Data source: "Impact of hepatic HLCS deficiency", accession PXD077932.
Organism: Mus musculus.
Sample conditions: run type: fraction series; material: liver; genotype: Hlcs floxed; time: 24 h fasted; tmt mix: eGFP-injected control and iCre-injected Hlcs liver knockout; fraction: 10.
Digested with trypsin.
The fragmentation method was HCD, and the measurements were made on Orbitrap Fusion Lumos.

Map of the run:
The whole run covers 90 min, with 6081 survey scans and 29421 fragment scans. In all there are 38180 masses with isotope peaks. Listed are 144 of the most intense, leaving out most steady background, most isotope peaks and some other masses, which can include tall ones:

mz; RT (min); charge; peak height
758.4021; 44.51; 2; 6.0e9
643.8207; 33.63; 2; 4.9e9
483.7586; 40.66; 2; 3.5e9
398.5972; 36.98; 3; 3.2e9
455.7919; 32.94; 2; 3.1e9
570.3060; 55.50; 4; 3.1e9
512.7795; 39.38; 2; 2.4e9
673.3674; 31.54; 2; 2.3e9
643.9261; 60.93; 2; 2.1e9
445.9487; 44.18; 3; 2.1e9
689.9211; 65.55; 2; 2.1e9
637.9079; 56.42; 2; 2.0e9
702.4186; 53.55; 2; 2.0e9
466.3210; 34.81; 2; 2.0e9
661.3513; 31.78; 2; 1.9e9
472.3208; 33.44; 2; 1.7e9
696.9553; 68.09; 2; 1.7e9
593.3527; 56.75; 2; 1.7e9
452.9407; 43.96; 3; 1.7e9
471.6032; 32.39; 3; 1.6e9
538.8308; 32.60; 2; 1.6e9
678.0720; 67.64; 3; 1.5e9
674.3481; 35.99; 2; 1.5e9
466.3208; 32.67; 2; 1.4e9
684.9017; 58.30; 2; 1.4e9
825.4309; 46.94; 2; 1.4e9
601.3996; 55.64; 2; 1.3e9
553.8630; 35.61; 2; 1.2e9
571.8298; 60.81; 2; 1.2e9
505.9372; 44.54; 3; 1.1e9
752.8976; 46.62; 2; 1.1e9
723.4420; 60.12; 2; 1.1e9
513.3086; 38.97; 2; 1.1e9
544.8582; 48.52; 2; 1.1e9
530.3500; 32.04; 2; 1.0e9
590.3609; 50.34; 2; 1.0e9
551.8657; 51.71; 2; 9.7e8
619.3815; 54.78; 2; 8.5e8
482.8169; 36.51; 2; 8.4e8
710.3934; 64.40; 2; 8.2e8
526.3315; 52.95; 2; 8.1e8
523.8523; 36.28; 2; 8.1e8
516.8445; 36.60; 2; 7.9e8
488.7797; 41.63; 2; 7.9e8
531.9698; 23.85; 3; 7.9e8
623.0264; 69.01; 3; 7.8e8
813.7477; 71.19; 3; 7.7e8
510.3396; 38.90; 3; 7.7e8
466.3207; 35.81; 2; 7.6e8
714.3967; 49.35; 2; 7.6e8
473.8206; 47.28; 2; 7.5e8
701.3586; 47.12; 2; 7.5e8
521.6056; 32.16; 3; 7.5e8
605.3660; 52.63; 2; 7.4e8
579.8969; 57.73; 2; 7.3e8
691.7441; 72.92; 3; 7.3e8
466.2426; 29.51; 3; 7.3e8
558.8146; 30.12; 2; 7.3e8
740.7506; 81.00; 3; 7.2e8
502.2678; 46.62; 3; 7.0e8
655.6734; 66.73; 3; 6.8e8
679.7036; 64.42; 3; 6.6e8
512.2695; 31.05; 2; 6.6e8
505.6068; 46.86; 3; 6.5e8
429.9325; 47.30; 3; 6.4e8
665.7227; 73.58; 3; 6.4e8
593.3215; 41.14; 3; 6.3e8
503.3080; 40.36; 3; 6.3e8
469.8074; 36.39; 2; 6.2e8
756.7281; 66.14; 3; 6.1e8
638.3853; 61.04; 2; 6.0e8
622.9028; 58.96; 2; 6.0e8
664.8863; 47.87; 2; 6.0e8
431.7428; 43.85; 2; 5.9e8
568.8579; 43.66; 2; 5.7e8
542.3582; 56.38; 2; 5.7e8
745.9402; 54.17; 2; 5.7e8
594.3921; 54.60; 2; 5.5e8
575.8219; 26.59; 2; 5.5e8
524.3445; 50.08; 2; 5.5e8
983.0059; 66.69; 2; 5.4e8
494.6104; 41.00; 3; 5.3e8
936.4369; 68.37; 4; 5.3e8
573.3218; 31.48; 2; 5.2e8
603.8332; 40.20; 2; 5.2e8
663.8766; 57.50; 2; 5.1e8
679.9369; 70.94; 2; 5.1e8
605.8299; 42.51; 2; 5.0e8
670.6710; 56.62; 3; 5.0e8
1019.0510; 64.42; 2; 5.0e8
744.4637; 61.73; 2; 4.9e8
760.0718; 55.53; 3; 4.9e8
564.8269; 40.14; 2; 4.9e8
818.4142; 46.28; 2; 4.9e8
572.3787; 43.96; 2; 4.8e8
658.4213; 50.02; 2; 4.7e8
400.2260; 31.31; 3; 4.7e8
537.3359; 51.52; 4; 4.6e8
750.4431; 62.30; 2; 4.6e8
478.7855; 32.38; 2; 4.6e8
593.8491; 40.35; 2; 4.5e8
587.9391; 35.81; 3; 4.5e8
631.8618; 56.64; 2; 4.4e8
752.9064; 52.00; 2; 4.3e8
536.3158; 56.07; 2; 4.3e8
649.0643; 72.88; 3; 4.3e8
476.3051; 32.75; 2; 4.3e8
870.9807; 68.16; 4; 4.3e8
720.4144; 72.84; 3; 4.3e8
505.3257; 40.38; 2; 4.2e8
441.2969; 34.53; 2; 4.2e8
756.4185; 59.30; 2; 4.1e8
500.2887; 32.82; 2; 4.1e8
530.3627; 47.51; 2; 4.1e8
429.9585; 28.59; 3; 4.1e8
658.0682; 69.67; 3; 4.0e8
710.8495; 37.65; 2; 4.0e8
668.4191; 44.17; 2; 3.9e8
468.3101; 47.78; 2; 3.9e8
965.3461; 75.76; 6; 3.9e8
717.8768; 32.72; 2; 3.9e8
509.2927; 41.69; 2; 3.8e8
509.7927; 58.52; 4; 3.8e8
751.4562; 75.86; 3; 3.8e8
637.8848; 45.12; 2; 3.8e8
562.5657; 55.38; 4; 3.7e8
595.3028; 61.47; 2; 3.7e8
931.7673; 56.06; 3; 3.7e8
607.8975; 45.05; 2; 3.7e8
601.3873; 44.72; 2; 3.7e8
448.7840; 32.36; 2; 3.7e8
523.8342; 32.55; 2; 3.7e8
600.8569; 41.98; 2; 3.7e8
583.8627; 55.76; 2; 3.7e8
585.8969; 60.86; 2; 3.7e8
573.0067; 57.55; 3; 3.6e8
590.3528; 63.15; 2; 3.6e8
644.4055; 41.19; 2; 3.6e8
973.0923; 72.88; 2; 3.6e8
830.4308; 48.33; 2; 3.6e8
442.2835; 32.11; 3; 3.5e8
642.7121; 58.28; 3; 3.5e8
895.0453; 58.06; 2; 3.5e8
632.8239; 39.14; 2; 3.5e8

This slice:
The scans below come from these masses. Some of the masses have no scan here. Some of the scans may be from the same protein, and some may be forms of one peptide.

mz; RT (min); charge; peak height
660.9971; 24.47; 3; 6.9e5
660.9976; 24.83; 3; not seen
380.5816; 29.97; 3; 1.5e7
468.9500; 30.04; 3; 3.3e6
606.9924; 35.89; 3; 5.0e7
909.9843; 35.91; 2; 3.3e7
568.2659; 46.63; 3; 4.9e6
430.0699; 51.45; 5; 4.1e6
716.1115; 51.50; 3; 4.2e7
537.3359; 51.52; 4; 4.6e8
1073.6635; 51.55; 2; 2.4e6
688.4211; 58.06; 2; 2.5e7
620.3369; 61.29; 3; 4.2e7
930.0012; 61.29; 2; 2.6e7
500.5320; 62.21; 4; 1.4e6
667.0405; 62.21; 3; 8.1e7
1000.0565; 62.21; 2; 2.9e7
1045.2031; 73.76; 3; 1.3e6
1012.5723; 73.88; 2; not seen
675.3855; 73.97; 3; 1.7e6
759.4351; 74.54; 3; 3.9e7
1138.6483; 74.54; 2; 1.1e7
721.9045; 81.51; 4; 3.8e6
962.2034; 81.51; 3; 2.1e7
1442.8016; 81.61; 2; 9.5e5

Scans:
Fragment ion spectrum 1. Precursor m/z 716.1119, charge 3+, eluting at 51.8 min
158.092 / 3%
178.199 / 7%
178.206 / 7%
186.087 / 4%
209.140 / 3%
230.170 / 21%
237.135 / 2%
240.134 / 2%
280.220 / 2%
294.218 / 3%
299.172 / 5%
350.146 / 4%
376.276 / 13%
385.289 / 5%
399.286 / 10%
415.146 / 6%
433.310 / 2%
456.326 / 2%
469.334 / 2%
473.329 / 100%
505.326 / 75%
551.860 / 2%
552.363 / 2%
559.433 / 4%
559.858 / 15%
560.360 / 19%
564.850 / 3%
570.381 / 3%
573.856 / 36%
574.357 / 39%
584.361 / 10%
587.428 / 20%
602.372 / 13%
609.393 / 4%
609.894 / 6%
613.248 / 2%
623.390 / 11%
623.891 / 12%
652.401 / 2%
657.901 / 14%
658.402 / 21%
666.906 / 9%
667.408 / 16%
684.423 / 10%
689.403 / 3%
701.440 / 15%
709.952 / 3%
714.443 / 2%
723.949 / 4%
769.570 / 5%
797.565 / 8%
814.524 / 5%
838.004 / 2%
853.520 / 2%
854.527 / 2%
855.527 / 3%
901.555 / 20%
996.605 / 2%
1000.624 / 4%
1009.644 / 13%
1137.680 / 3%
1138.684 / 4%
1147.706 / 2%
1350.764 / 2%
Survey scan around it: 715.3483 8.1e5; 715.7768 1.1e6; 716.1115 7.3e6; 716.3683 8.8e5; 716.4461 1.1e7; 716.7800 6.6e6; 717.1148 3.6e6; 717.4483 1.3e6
Leading candidate: [+229.1629]-K[+229.1629]PLPDHVSIVEPK[+229.1629] - confident, 99%
Marked peaks:
376.276 → y1+
473.329 → y2+
602.372 → y3+
701.440 → y4+
814.524 → y5+
901.555 → y6+
1000.624 → y7+
1137.680 → y8+
587.428 → b1+
294.218 → b1++
797.565 → b3+
399.286 → b3++
1009.644 → b5+
505.326 → b5++
573.856 → b6++
623.390 → b7++
666.906 → b8++
584.361 → y3-H2O+
564.850 → b6-H2O++
657.901 → b8-H2O++
714.443 → b9-H2O++
559.433 → a1+
769.570 → a3+
209.140 → int HV-CO
237.135 → int HV
350.146 → int PDH
230.170 → tag ion
574.357 → b6++ iso1
623.891 → b7++ iso1
658.402 → b8-H2O++ iso1
1138.684 → y8+ iso1

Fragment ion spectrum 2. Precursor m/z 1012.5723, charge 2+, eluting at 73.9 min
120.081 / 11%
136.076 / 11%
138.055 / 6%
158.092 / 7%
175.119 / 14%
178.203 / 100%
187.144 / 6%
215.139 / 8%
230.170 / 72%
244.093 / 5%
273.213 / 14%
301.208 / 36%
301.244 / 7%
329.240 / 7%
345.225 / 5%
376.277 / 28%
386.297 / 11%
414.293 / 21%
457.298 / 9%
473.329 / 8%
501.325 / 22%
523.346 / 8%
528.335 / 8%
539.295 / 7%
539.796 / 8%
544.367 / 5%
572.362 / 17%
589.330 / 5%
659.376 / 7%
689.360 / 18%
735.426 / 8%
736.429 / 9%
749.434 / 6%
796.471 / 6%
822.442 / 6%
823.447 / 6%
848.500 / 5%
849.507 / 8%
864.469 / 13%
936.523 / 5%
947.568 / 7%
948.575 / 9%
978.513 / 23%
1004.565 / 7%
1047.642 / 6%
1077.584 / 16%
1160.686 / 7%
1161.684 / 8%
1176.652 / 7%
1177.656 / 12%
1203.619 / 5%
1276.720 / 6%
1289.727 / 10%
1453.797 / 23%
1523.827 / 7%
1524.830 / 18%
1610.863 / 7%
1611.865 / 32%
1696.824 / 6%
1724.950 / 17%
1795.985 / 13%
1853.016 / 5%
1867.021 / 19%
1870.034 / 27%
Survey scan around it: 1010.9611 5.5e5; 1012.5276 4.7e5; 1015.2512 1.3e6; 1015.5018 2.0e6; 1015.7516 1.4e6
Leading candidate: [+229.1629]-ALSAYENVVVVAIQYR - confident, 99%
Marked peaks:
175.119 → y1+
749.434 → y6+
848.500 → y7+
947.568 → y8+
1160.686 → y10+
1289.727 → y11+
1523.827 → y13+
1610.863 → y14+
301.208 → b1+
414.293 → b2+
501.325 → b3+
572.362 → b4+
735.426 → b5+
864.469 → b6+
978.513 → b7+
1077.584 → b8+
1176.652 → b9+
158.092 → y1-NH3+
273.213 → a1+
386.297 → a2+
473.329 → a3+
544.367 → a4+
136.076 → Imm-Y
230.170 → tag ion
948.575 → y8+ iso1
1161.684 → y10+ iso1

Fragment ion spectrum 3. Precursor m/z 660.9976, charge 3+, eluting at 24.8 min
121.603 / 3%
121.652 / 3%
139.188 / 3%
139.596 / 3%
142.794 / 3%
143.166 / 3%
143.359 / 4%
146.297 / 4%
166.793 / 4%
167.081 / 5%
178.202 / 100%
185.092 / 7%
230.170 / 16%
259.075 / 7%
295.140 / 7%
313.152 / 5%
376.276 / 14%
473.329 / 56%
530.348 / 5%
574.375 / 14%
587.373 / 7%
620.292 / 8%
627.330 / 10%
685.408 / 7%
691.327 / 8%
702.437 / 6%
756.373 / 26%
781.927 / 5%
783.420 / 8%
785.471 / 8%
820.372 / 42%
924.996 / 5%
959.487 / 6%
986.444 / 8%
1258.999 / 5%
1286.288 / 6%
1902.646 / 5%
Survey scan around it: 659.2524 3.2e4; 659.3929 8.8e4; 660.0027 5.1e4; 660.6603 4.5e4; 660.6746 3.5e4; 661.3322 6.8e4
Leading candidate: [+229.1629]-EM[+15.9949]NAEPSQM[+15.9949]QTPK[+229.1629] - confident, 99%
Marked peaks:
376.276 → y1+
473.329 → y2+
574.375 → y3+
702.437 → y4+
620.292 → b3+
691.327 → b4+
820.372 → b5+
685.408 → y4-NH3+
785.471 → y5-CH4SO+
627.330 → b4-CH4SO+
756.373 → b5-CH4SO+
986.444 → b7-H2O+
295.140 → int PSQ-H2O
313.152 → int PSQ
230.170 → tag ion

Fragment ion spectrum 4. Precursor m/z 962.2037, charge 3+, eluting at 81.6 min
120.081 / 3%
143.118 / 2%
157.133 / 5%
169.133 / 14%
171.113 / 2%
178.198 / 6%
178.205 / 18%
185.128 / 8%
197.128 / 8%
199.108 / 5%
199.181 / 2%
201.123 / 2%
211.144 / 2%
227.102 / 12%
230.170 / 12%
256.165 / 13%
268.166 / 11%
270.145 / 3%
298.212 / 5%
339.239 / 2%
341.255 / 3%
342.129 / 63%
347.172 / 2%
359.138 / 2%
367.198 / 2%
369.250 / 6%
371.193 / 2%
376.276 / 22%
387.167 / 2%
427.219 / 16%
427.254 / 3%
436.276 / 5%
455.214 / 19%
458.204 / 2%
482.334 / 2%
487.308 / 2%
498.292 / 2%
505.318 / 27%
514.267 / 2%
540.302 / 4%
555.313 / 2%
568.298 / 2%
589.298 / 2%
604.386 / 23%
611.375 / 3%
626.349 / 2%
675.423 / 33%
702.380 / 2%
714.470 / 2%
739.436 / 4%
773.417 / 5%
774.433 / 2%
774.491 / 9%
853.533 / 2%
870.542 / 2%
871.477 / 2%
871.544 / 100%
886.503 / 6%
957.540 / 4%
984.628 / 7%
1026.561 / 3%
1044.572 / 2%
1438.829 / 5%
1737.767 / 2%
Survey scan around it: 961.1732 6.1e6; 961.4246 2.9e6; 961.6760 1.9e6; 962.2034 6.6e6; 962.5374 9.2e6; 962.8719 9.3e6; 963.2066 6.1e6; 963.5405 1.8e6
Leading candidate: AIALLEQFASMTGIPEDIIPVAVEK[+229.1629] - confident, 99%
Marked peaks:
376.276 → y1+
505.318 → y2+
604.386 → y3+
675.423 → y4+
774.491 → y5+
871.544 → y6+
436.276 → y6++
984.628 → y7+
1438.829 → y11+
185.128 → b2+
256.165 → b3+
369.250 → b4+
482.334 → b5+
611.375 → b6+
739.436 → b7+
886.503 → b8+
957.540 → b9+
1044.572 → b10+
487.308 → y2-H2O+
853.533 → y6-H2O+
1026.561 → b10-H2O+
157.133 → a2+
341.255 → a4+
143.118 → int GI-CO
169.133 → int PV-CO
171.113 → int GI
197.128 → int PV
199.108 → int PE-CO
211.144 → int IP
227.102 → int PE
268.166 → int GIP
298.212 → int IAL
342.129 → int PED
347.172 → int QFA
371.193 → int LEQ
427.254 → int ALLE
455.214 → int IPED
568.298 → int PEDII
120.081 → Imm-F
230.170 → tag ion

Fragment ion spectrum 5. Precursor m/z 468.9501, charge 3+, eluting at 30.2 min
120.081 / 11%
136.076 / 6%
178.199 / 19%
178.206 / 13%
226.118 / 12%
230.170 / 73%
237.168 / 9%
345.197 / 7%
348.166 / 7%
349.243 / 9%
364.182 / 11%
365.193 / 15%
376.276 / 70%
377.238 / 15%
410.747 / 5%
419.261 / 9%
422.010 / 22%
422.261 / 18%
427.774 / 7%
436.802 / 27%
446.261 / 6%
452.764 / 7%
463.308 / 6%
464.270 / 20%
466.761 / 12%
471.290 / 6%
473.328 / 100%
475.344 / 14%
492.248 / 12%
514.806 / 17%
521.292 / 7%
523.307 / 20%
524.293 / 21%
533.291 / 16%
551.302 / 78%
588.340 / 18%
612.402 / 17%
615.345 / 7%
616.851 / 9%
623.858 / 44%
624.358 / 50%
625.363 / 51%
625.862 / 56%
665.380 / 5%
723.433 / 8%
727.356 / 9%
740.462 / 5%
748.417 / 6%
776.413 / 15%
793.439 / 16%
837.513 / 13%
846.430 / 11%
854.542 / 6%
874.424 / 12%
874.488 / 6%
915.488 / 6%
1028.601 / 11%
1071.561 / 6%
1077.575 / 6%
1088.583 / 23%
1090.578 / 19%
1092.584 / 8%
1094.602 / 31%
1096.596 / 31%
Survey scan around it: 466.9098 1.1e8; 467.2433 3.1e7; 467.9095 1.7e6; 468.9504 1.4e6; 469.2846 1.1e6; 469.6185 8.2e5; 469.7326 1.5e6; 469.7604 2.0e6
Leading candidate: [+229.1629]-FSSPQRPK[+229.1629] - confident, 99%
Marked peaks:
376.276 → y1+
473.328 → y2+
237.168 → y2++
854.542 → y5+
427.774 → y5++
471.290 → y6++
1028.601 → y7+
514.806 → y7++
377.238 → b1+
464.270 → b2+
551.302 → b3+
776.413 → b5+
466.761 → b6++
612.402 → y3-NH3+
740.462 → y4-NH3+
837.513 → y5-NH3+
419.261 → y5-NH3++
446.261 → b2-H2O+
533.291 → b3-H2O+
915.488 → b6-NH3+
349.243 → a1+
523.307 → a3+
748.417 → a5+
120.081 → Imm-F
230.170 → tag ion

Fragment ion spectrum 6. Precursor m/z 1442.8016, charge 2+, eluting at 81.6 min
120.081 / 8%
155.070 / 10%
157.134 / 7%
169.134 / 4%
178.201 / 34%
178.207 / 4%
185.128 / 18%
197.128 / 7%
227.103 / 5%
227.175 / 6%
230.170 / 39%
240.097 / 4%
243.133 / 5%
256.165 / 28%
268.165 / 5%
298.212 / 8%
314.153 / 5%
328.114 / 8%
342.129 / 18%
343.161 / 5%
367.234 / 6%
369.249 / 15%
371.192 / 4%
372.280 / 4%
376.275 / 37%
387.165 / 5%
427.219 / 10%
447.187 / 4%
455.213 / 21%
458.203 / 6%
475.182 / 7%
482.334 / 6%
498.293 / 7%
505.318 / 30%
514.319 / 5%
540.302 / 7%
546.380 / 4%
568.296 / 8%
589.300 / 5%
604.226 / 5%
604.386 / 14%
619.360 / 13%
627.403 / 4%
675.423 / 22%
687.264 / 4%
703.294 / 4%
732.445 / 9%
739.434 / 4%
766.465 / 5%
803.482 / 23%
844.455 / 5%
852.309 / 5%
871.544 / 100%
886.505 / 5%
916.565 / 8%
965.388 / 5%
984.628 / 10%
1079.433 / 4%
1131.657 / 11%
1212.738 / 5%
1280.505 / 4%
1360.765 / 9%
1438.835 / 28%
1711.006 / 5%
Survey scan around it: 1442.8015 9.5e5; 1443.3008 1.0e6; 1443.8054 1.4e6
The same neutral mass as scan 4, at another charge and at about the same time. The peaks in common include that scan's b8+, y1+, y2+, y3+, y4+, y6+, y7+ and y11+.
Leading candidate: AIALLEQFASMTGIPEDIIPVAVEK[+229.1629] - confident, 99%
Marked peaks:
376.275 → y1+
505.318 → y2+
604.386 → y3+
675.423 → y4+
871.544 → y6+
984.628 → y7+
1212.738 → y9+
1438.835 → y11+
185.128 → b2+
256.165 → b3+
369.249 → b4+
482.334 → b5+
739.434 → b7+
886.505 → b8+
157.134 → a2+
169.134 → int PV-CO
197.128 → int PV
227.103 → int PE
227.175 → int LL
243.133 → int LE
268.165 → int GIP
298.212 → int IAL
342.129 → int PED
367.234 → int PVAV
371.192 → int LEQ
455.213 → int IPED
568.296 → int PEDII
120.081 → Imm-F
230.170 → tag ion

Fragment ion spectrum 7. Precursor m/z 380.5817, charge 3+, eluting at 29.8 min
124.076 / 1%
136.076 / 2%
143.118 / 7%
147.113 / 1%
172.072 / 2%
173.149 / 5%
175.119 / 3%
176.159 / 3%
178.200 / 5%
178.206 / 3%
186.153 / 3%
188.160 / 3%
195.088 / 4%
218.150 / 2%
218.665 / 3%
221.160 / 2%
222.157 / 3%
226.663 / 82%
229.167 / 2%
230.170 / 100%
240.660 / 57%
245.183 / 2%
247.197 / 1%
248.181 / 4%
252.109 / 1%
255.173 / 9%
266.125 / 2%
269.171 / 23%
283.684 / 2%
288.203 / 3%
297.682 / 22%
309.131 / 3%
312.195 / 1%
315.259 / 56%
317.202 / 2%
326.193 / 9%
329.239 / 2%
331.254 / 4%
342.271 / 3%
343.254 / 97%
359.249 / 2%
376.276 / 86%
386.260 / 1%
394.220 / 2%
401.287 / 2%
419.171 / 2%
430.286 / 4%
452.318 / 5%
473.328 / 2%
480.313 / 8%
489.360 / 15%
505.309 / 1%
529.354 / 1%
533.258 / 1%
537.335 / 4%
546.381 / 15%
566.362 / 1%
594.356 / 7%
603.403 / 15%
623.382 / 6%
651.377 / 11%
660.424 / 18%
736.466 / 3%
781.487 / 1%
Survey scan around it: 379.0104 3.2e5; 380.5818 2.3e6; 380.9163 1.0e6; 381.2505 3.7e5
Leading candidate: [+229.1629]-IHGGGLK[+229.1629] - confident, 99%
Marked peaks:
376.276 → y1+
489.360 → y2+
245.183 → y2++
546.381 → y3+
603.403 → y4+
660.424 → y5+
343.254 → b1+
480.313 → b2+
240.660 → b2++
537.335 → b3+
269.171 → b3++
594.356 → b4+
297.682 → b4++
651.377 → b5+
326.193 → b5++
359.249 → y1-NH3+
529.354 → y3-NH3+
315.259 → a1+
452.318 → a2+
566.362 → a4+
623.382 → a5+
172.072 → int GGG
195.088 → int HG
252.109 → int HGG
309.131 → int HGGG
230.170 → tag ion

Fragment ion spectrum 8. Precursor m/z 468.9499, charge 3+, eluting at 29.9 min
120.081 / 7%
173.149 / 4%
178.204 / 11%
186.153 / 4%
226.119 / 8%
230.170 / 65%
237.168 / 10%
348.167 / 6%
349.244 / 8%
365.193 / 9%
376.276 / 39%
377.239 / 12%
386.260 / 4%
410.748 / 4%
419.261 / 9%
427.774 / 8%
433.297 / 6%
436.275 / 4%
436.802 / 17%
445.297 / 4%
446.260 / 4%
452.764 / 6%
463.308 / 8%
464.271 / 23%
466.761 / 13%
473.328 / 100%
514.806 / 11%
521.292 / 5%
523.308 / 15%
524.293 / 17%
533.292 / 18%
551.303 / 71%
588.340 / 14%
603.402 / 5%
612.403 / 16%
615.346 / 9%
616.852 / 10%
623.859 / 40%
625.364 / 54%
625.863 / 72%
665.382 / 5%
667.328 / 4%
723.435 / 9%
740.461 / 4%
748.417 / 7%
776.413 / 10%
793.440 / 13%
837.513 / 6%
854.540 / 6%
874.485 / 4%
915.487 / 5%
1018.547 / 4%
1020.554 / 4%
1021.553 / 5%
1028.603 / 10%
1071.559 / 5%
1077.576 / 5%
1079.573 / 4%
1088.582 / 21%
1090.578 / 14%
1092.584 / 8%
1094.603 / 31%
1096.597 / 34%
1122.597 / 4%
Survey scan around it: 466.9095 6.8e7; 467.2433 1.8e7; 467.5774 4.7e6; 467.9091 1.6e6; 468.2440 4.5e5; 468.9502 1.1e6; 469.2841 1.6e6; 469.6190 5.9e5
The same precursor as scan 5 and at about the same time. Recurring here: scan 5's b6++, y1+, y2+, y2++, y5+, y5++, y7+ and y7++.
Leading candidate: [+229.1629]-FSSPQRPK[+229.1629] - confident, 99%
Marked peaks:
376.276 → y1+
473.328 → y2+
237.168 → y2++
854.540 → y5+
427.774 → y5++
1028.603 → y7+
514.806 → y7++
377.239 → b1+
464.271 → b2+
551.303 → b3+
776.413 → b5+
466.761 → b6++
612.403 → y3-NH3+
740.461 → y4-NH3+
837.513 → y5-NH3+
419.261 → y5-NH3++
446.260 → b2-H2O+
533.292 → b3-H2O+
915.487 → b6-NH3+
349.244 → a1+
436.275 → a2+
523.308 → a3+
748.417 → a5+
226.119 → int PQ
120.081 → Imm-F
230.170 → tag ion

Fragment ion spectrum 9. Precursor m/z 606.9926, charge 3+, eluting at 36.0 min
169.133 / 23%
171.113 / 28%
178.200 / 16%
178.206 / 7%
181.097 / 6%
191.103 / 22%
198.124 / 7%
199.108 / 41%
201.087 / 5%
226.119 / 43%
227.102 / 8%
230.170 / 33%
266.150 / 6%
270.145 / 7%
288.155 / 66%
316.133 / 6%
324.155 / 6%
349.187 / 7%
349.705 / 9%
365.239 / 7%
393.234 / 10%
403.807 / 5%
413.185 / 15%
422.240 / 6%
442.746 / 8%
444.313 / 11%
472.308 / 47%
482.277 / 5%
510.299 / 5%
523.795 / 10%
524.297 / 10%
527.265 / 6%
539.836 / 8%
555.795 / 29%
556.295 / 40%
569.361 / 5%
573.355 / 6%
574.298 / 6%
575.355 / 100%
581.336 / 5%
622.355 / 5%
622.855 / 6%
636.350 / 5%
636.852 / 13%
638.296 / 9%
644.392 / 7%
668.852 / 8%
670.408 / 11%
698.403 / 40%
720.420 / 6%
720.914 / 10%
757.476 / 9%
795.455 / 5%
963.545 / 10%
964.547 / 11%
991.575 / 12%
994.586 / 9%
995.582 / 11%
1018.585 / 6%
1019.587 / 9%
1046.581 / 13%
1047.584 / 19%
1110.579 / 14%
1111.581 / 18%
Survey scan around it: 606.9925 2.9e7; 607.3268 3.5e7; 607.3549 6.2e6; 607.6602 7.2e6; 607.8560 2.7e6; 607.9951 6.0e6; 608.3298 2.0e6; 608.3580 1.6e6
Leading candidate: GGK[+229.1629]PEPPAM[+15.9949]PQPVPTA - confident, 99%
Marked peaks:
191.103 → y2+
288.155 → y3+
472.308 → b3+
569.361 → b4+
698.403 → b5+
349.705 → b5++
795.455 → b6+
963.545 → b8+
482.277 → b8++
1110.579 → b9+
555.795 → b9++
270.145 → y3-H2O+
1046.581 → b9-CH4SO+
444.313 → a3+
670.408 → a5+
266.150 → int PPA
316.133 → int PAM[+15.9949]
324.155 → int PEP
413.185 → int PPAM[+15.9949]
422.240 → int PQPV
638.296 → int PPAM[+15.9949]PQ
230.170 → tag ion
964.547 → b8+ iso1
1111.581 → b9+ iso1

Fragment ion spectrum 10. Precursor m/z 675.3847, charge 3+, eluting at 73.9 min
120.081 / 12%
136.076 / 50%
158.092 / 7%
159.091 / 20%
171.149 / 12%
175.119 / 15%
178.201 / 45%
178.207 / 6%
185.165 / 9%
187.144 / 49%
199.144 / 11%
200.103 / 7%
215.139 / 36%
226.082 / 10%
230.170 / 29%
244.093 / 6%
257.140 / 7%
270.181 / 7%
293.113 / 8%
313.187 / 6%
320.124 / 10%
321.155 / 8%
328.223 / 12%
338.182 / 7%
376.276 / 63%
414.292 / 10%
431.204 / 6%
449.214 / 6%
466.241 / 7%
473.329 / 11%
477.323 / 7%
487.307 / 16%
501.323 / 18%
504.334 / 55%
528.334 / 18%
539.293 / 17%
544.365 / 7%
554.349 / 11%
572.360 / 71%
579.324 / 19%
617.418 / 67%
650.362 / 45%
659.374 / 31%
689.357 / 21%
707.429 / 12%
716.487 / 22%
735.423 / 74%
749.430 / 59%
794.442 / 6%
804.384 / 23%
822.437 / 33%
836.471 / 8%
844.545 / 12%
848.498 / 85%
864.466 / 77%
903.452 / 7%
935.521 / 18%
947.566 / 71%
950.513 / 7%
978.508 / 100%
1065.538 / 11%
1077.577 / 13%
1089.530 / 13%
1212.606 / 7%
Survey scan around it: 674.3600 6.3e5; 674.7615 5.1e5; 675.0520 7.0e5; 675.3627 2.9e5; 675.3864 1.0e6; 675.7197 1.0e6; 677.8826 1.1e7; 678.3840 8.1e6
The same neutral mass as scan 2, at another charge and at about the same time. The peaks in common include scan 2's b5+, b6+, b7+, b8+, y1+, y6+, y7+ and y8+.
Leading candidate: [+229.1629]-ALSAYENVVVVAIQYR - confident, 99%
Marked peaks:
175.119 → y1+
338.182 → y2+
466.241 → y3+
579.324 → y4+
650.362 → y5+
749.430 → y6+
848.498 → y7+
947.566 → y8+
414.292 → b2+
501.323 → b3+
572.360 → b4+
735.423 → b5+
864.466 → b6+
978.508 → b7+
1077.577 → b8+
158.092 → y1-NH3+
321.155 → y2-NH3+
449.214 → y3-NH3+
554.349 → b4-H2O+
473.329 → a3+
544.365 → a4+
707.429 → a5+
836.471 → a6+
950.513 → a7+
171.149 → int VV-CO
199.144 → int VV
226.082 → int EN-H2O
244.093 → int EN
270.181 → int VVA
293.113 → int YE
313.187 → int NVV
136.076 → Imm-Y
230.170 → tag ion

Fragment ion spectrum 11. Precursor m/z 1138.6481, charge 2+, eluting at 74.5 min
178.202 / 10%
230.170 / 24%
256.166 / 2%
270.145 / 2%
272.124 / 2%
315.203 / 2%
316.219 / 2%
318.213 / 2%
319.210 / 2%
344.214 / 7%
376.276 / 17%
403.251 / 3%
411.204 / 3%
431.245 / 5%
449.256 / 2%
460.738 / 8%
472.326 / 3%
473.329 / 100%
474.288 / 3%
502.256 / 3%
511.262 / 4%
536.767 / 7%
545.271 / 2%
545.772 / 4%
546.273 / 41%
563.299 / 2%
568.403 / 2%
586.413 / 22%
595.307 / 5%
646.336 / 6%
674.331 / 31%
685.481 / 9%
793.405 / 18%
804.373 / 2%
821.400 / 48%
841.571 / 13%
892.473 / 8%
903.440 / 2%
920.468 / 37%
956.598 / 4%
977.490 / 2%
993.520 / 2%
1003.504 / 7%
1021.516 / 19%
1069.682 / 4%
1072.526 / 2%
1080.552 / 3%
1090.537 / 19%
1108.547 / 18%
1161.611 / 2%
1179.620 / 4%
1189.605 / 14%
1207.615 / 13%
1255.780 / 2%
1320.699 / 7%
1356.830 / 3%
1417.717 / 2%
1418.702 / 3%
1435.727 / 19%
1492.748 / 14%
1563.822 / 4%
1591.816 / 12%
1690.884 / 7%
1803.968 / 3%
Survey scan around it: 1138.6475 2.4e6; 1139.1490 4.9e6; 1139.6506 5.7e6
Leading candidate: [+229.1629]-NSDQFVTSVLDGVVLPK[+229.1629] - confident, 99%
Marked peaks:
376.276 → y1+
473.329 → y2+
586.413 → y3+
685.481 → y4+
841.571 → y6+
956.598 → y7+
1069.682 → y8+
1255.780 → y10+
1356.830 → y11+
344.214 → b1+
431.245 → b2+
546.273 → b3+
674.331 → b4+
821.400 → b5+
920.468 → b6+
1021.516 → b7+
1108.547 → b8+
1207.615 → b9+
1320.699 → b10+
1435.727 → b11+
1492.748 → b12+
1591.816 → b13+
1690.884 → b14+
1803.968 → b15+
568.403 → y3-H2O+
804.373 → b5-NH3+
903.440 → b6-NH3+
1003.504 → b7-H2O+
1090.537 → b8-H2O+
1189.605 → b9-H2O+
1417.717 → b11-H2O+
1418.702 → b11-NH3+
316.219 → a1+
403.251 → a2+
646.336 → a4+
793.405 → a5+
892.473 → a6+
993.520 → a7+
1080.552 → a8+
1179.620 → a9+
1563.822 → a13+
256.166 → int GVV
272.124 → int DGV
230.170 → tag ion

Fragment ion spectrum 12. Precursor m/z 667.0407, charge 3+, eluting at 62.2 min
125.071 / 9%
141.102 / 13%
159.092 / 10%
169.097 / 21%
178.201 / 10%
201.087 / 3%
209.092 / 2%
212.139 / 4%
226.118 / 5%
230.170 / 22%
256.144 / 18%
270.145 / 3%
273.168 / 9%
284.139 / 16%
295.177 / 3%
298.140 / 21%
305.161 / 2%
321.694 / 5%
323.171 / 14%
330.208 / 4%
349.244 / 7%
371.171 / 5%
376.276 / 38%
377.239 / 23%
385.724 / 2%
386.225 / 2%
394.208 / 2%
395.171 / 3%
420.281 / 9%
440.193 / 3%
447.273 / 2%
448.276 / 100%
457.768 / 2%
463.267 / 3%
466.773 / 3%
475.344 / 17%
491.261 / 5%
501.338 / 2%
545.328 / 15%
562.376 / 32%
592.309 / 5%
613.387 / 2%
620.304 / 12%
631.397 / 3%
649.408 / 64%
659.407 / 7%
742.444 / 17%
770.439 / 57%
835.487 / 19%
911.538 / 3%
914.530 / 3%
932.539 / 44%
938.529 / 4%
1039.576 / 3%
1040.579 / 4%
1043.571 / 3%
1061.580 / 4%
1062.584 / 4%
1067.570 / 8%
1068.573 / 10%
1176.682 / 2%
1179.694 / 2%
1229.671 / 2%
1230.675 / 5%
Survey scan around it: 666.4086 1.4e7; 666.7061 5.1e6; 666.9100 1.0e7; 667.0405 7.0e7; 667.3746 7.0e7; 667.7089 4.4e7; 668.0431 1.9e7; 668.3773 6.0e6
Leading candidate: [+229.1629]-FAPPQPAEPWSSVK[+229.1629] - confident, 99%
Marked peaks:
376.276 → y1+
475.344 → y2+
562.376 → y3+
649.408 → y4+
835.487 → y5+
932.539 → y6+
466.773 → y6++
1061.580 → y7+
1229.671 → y9+
377.239 → b1+
448.276 → b2+
545.328 → b3+
770.439 → b5+
938.529 → b7+
1067.570 → b8+
631.397 → y4-H2O+
914.530 → y6-H2O+
457.768 → y6-H2O++
1043.571 → y7-H2O+
349.244 → a1+
420.281 → a2+
742.444 → a5+
1039.576 → a8+
141.102 → int AP-CO
169.097 → int AP
201.087 → int AE
226.118 → int PQ
256.144 → int PW-CO
284.139 → int PW
298.140 → int PAE
323.171 → int PPQ
371.171 → int PWS
394.208 → int APPQ
491.261 → int PPQPA
620.304 → int PPQPAE
159.092 → Imm-W
230.170 → tag ion
1040.579 → a8+ iso1
1062.584 → y7+ iso1
1068.573 → b8+ iso1

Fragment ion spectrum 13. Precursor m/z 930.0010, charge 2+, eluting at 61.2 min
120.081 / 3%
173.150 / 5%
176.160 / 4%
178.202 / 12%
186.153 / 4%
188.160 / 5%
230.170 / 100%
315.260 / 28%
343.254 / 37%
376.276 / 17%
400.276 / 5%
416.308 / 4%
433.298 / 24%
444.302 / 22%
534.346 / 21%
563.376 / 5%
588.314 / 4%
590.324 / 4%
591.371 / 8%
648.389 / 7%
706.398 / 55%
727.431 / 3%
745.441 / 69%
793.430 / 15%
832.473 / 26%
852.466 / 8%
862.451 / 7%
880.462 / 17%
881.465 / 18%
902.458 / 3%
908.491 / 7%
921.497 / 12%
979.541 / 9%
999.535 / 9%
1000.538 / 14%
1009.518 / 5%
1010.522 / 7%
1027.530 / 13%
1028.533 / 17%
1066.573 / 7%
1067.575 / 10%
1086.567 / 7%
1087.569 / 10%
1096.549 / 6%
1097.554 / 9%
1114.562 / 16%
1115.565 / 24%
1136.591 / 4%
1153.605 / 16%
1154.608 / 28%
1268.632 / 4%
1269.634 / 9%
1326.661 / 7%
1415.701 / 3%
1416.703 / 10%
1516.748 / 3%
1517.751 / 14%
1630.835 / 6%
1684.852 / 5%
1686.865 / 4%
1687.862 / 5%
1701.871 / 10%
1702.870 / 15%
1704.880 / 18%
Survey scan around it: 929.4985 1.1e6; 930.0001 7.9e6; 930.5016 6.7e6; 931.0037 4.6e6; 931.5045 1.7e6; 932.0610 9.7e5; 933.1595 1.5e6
Leading candidate: [+229.1629]-LTFDSSFSPNTGK[+229.1629] - confident, 99%
Marked peaks:
376.276 → y1+
433.298 → y2+
534.346 → y3+
648.389 → y4+
745.441 → y5+
832.473 → y6+
979.541 → y7+
1066.573 → y8+
1153.605 → y9+
1268.632 → y10+
1415.701 → y11+
1516.748 → y12+
343.254 → b1+
444.302 → b2+
591.371 → b3+
706.398 → b4+
793.430 → b5+
880.462 → b6+
1027.530 → b7+
1114.562 → b8+
727.431 → y5-H2O+
862.451 → b6-H2O+
1009.518 → b7-H2O+
1096.549 → b8-H2O+
315.260 → a1+
416.308 → a2+
563.376 → a3+
852.466 → a6+
999.535 → a7+
1086.567 → a8+
120.081 → Imm-F
230.170 → tag ion
881.465 → b6+ iso1

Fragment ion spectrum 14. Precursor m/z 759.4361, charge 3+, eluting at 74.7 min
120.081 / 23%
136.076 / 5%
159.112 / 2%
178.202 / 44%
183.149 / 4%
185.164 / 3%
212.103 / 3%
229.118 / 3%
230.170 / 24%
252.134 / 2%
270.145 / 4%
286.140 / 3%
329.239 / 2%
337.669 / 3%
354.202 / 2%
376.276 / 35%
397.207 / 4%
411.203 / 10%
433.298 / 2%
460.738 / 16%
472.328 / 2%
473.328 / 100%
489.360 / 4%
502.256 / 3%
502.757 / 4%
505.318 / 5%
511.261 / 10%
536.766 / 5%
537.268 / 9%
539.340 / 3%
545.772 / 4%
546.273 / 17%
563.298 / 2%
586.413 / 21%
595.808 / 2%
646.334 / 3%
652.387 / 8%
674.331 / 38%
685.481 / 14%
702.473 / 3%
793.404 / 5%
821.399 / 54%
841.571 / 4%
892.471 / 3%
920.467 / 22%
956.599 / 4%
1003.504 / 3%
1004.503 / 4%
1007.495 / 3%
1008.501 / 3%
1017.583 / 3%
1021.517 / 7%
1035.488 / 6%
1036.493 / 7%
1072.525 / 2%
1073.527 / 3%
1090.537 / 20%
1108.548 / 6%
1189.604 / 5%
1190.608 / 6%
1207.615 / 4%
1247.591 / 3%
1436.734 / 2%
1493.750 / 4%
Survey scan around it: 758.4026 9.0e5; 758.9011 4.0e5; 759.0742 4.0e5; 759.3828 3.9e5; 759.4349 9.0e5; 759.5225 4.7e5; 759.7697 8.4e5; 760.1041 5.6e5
The same neutral mass as scan 11, at another charge and at about the same time. Shared peaks include scan 11's b8+, b9+, y1+, y2+, y3+, y4+, y6+ and y7+.
Leading candidate: [+229.1629]-NSDQFVTSVLDGVVLPK[+229.1629] - confident, 99%
Marked peaks:
376.276 → y1+
473.328 → y2+
586.413 → y3+
685.481 → y4+
841.571 → y6+
956.599 → y7+
546.273 → b3+
674.331 → b4+
821.399 → b5+
920.467 → b6+
1021.517 → b7+
1108.548 → b8+
1207.615 → b9+
1003.504 → b7-H2O+
1090.537 → b8-H2O+
1189.604 → b9-H2O+
646.334 → a4+
793.404 → a5+
892.471 → a6+
229.118 → int LD
286.140 → int LDG
120.081 → Imm-F
230.170 → tag ion
1190.608 → b9-H2O+ iso1

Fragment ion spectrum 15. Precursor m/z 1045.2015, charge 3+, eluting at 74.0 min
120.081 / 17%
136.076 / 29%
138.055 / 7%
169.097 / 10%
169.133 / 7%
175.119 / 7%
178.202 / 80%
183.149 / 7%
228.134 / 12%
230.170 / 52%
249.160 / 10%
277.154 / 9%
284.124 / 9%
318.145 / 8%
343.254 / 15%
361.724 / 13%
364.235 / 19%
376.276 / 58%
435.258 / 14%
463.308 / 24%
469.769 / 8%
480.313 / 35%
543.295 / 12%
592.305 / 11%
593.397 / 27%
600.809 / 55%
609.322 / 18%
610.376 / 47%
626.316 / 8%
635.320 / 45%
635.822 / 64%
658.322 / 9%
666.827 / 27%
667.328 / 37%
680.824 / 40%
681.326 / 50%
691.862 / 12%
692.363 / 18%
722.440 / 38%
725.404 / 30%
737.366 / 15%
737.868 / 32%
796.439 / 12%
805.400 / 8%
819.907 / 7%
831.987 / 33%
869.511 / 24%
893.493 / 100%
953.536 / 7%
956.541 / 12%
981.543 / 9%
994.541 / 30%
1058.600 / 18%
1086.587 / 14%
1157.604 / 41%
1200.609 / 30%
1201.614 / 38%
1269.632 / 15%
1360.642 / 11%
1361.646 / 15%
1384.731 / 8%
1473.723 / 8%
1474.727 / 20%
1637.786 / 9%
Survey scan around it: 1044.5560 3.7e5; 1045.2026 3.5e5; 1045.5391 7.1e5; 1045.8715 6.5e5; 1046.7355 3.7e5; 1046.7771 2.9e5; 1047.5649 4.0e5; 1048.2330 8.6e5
Leading candidate: [+229.1629]-IHLEFSEDC[+57.0215]LYLNIYTPADFSK[+229.1629] - confident, 99%
Marked peaks:
376.276 → y1+
463.308 → y2+
610.376 → y3+
725.404 → y4+
796.439 → y5+
893.493 → y6+
994.541 → y7+
1157.604 → y8+
1384.731 → y10+
343.254 → b1+
480.313 → b2+
593.397 → b3+
722.440 → b4+
361.724 → b4++
869.511 → b5+
435.258 → b5++
956.541 → b6+
543.295 → b7++
1200.609 → b8+
600.809 → b8++
1360.642 → b9+
680.824 → b9++
1473.723 → b10+
737.366 → b10++
469.769 → b6-H2O++
169.097 → int PA
228.134 → int LN
249.160 → int LY-CO
277.154 → int LY
284.124 → int PAD
120.081 → Imm-F
136.076 → Imm-Y
230.170 → tag ion
681.326 → b9++ iso1
1201.614 → b8+ iso1
1361.646 → b9+ iso1

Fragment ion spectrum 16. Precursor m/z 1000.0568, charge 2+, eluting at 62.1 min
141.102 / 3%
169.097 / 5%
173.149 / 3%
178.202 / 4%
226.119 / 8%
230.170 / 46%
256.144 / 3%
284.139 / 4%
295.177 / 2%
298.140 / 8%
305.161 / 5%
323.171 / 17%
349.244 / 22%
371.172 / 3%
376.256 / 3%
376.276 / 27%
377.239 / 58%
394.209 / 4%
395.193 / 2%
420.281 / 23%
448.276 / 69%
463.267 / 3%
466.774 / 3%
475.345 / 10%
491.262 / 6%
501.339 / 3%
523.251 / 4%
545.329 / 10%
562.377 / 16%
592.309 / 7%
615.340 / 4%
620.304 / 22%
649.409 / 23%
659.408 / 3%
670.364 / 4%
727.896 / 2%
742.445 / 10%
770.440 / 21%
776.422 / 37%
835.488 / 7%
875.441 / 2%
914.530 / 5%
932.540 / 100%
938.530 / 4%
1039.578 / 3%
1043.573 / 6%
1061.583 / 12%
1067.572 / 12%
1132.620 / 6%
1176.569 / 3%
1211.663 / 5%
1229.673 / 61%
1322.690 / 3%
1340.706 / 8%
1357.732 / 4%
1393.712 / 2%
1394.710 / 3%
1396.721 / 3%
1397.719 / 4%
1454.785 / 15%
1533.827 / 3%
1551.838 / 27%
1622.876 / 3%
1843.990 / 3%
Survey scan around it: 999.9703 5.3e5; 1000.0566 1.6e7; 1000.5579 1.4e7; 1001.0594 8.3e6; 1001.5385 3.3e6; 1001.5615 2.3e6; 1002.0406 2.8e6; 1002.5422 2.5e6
The same neutral mass as scan 12, in a different charge state and at about the same time. Shared peaks include scan 12's y1+, y2+, y3+, y4+, y5+, y6+, y7+ and y9+.
Leading candidate: [+229.1629]-FAPPQPAEPWSSVK[+229.1629] - confident, 99%
Marked peaks:
376.276 → y1+
475.345 → y2+
562.377 → y3+
649.409 → y4+
835.488 → y5+
932.540 → y6+
1061.583 → y7+
1132.620 → y8+
1229.673 → y9+
615.340 → y9++
1357.732 → y10+
1454.785 → y11+
727.896 → y11++
1551.838 → y12+
776.422 → y12++
1622.876 → y13+
377.239 → b1+
448.276 → b2+
545.329 → b3+
770.440 → b5+
938.530 → b7+
1067.572 → b8+
914.530 → y6-H2O+
1043.573 → y7-H2O+
1211.663 → y9-H2O+
1340.706 → y10-NH3+
670.364 → y10-H2O++
1533.827 → y12-H2O+
349.244 → a1+
420.281 → a2+
742.445 → a5+
1039.578 → a8+
141.102 → int AP-CO
169.097 → int AP
226.119 → int PQ
256.144 → int PW-CO
284.139 → int PW
298.140 → int PAE
323.171 → int PPQ
371.172 → int PWS
394.209 → int APPQ
395.193 → int PAEP
491.262 → int PPQPA
523.251 → int PQPAE
620.304 → int PPQPAE
230.170 → tag ion

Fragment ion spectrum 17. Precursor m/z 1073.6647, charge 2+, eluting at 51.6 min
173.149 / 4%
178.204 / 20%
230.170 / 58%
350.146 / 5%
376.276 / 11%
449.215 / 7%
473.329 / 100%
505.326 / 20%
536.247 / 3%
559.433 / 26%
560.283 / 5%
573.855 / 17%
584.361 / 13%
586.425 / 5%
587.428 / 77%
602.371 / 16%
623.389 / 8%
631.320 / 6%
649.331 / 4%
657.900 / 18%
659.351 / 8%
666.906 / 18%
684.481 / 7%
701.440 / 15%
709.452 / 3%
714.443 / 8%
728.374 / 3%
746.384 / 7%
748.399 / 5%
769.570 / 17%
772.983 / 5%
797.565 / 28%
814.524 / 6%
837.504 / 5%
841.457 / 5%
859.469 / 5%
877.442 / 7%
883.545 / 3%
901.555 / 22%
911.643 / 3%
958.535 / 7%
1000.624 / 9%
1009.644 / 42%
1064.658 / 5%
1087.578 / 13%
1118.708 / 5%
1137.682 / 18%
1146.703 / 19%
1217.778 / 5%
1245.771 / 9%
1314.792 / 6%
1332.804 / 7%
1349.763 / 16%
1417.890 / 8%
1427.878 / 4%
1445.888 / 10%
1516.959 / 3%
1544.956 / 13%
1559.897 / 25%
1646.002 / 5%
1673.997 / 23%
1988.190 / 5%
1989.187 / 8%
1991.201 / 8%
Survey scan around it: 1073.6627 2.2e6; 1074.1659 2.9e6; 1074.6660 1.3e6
The same neutral mass as scan 1, at another charge and at about the same time. Shared peaks include scan 1's y1+, y2+, y3+, y4+, y5+, y6+, y7+ and y8+.
Leading candidate: [+229.1629]-K[+229.1629]PLPDHVSIVEPK[+229.1629] - confident, 99%
Marked peaks:
376.276 → y1+
473.329 → y2+
602.371 → y3+
701.440 → y4+
814.524 → y5+
901.555 → y6+
1000.624 → y7+
1137.682 → y8+
1349.763 → y10+
1559.897 → y12+
587.428 → b1+
684.481 → b2+
797.565 → b3+
1009.644 → b5+
1146.703 → b6+
573.855 → b6++
1245.771 → b7+
623.389 → b7++
1332.804 → b8+
666.906 → b8++
1445.888 → b9+
1544.956 → b10+
772.983 → b10++
1673.997 → b11+
837.504 → b11++
584.361 → y3-H2O+
883.545 → y6-H2O+
1314.792 → b8-H2O+
657.900 → b8-H2O++
1427.878 → b9-H2O+
714.443 → b9-H2O++
559.433 → a1+
769.570 → a3+
1118.708 → a6+
1217.778 → a7+
1417.890 → a9+
1516.959 → a10+
1646.002 → a11+
1064.658 → precursor-H2O++
350.146 → int PDH
449.215 → int PDHV
536.247 → int PDHVS
560.283 → int PLPDH
649.331 → int PDHVSI
659.351 → int PLPDHV
230.170 → tag ion

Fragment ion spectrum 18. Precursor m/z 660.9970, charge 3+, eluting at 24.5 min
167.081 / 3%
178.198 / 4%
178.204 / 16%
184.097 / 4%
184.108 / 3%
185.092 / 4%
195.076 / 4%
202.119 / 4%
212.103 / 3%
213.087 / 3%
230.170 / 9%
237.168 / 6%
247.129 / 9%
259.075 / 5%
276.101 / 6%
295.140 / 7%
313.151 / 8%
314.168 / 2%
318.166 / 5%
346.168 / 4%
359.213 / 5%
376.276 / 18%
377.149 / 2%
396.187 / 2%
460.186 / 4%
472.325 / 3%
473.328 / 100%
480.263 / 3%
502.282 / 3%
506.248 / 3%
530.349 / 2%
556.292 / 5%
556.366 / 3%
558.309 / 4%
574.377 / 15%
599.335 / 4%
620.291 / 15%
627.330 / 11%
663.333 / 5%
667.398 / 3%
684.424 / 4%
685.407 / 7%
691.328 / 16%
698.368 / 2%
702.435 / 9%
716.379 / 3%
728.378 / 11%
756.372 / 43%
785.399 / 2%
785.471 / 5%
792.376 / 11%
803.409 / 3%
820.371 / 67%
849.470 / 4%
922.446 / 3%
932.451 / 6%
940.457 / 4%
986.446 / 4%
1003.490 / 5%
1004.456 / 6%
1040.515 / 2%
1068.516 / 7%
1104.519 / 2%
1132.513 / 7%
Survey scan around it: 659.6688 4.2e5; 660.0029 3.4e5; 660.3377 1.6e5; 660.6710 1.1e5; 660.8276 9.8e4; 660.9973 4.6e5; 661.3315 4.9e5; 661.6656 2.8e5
The same precursor as scan 3 and at about the same time. Recurring here: that scan's b3+, b4+, b5+, y1+, y2+, y3+ and y4+.
Leading candidate: [+229.1629]-EM[+15.9949]NAEPSQM[+15.9949]QTPK[+229.1629] - confident, 99%
Marked peaks:
376.276 → y1+
473.328 → y2+
237.168 → y2++
574.377 → y3+
702.435 → y4+
849.470 → y5+
359.213 → b1+
506.248 → b2+
620.291 → b3+
691.328 → b4+
820.371 → b5+
1004.456 → b7+
1132.513 → b8+
556.366 → y3-H2O+
684.424 → y4-H2O+
685.407 → y4-NH3+
785.471 → y5-CH4SO+
480.263 → y6-H2O++
556.292 → b3-CH4SO+
627.330 → b4-CH4SO+
756.372 → b5-CH4SO+
940.457 → b7-CH4SO+
986.446 → b7-H2O+
1068.516 → b8-CH4SO+
663.333 → a4+
792.376 → a5+
1104.519 → a8+
167.081 → int PS-H2O
185.092 → int PS
276.101 → int QM[+15.9949]
295.140 → int PSQ-H2O
313.151 → int PSQ
377.149 → int M[+15.9949]QT
460.186 → int PSQM[+15.9949]
230.170 → tag ion

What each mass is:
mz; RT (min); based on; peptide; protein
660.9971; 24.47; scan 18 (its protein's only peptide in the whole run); [+229.1629]-EM[+15.9949]NAEPSQM[+15.9949]QTPK[+229.1629]; Pard3 (rests on one peptide)
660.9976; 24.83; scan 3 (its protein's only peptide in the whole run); [+229.1629]-EM[+15.9949]NAEPSQM[+15.9949]QTPK[+229.1629]; Pard3 (rests on one peptide)
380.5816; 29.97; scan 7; [+229.1629]-IHGGGLK[+229.1629]; Ces1f
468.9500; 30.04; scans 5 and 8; [+229.1629]-FSSPQRPK[+229.1629]; Ces1f
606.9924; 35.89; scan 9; GGK[+229.1629]PEPPAM[+15.9949]PQPVPTA; Rps3
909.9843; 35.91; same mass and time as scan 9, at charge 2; GGK[+229.1629]PEPPAM[+15.9949]PQPVPTA; Rps3
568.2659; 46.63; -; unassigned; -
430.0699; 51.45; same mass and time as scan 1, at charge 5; [+229.1629]-K[+229.1629]PLPDHVSIVEPK[+229.1629]; Rps3
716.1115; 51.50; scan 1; [+229.1629]-K[+229.1629]PLPDHVSIVEPK[+229.1629]; Rps3
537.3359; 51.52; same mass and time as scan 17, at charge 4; [+229.1629]-K[+229.1629]PLPDHVSIVEPK[+229.1629]; Rps3
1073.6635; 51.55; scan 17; [+229.1629]-K[+229.1629]PLPDHVSIVEPK[+229.1629]; Rps3
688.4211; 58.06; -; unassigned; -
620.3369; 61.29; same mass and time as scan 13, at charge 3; [+229.1629]-LTFDSSFSPNTGK[+229.1629]; Vdac1
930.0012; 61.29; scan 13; [+229.1629]-LTFDSSFSPNTGK[+229.1629]; Vdac1
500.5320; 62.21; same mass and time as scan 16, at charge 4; [+229.1629]-FAPPQPAEPWSSVK[+229.1629]; Ces1f (or a close relative)
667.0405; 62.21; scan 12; [+229.1629]-FAPPQPAEPWSSVK[+229.1629]; Ces1f (or a close relative)
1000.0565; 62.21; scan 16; [+229.1629]-FAPPQPAEPWSSVK[+229.1629]; Ces1f (or a close relative)
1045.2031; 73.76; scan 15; [+229.1629]-IHLEFSEDC[+57.0215]LYLNIYTPADFSK[+229.1629]; Ces1f
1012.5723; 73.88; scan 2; [+229.1629]-ALSAYENVVVVAIQYR; Ces1f
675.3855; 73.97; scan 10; [+229.1629]-ALSAYENVVVVAIQYR; Ces1f
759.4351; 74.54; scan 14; [+229.1629]-NSDQFVTSVLDGVVLPK[+229.1629]; Ces1f
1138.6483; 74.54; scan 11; [+229.1629]-NSDQFVTSVLDGVVLPK[+229.1629]; Ces1f
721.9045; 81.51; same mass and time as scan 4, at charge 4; AIALLEQFASMTGIPEDIIPVAVEK[+229.1629]; Ces1f
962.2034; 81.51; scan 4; AIALLEQFASMTGIPEDIIPVAVEK[+229.1629]; Ces1f
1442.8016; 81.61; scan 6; AIALLEQFASMTGIPEDIIPVAVEK[+229.1629]; Ces1f

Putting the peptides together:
- Scans 1, 9 and 17: 2 peptides of Small ribosomal subunit protein uS3 (Rps3, P62908). These scans cover residues 202-214 and 228-243 of its 243 residues.
- Scans 2, 4, 5, 6, 7, 8, 10, 11, 12, 14, 15 and 16: 7 peptides of Carboxylesterase 1F (Ces1f, Q91WU0). These scans cover residues 65-78, 108-129, 139-145, 156-171, 313-329, 376-400 and 453-460 of its 561 residues. 1 of the peptides could also come from a close relative.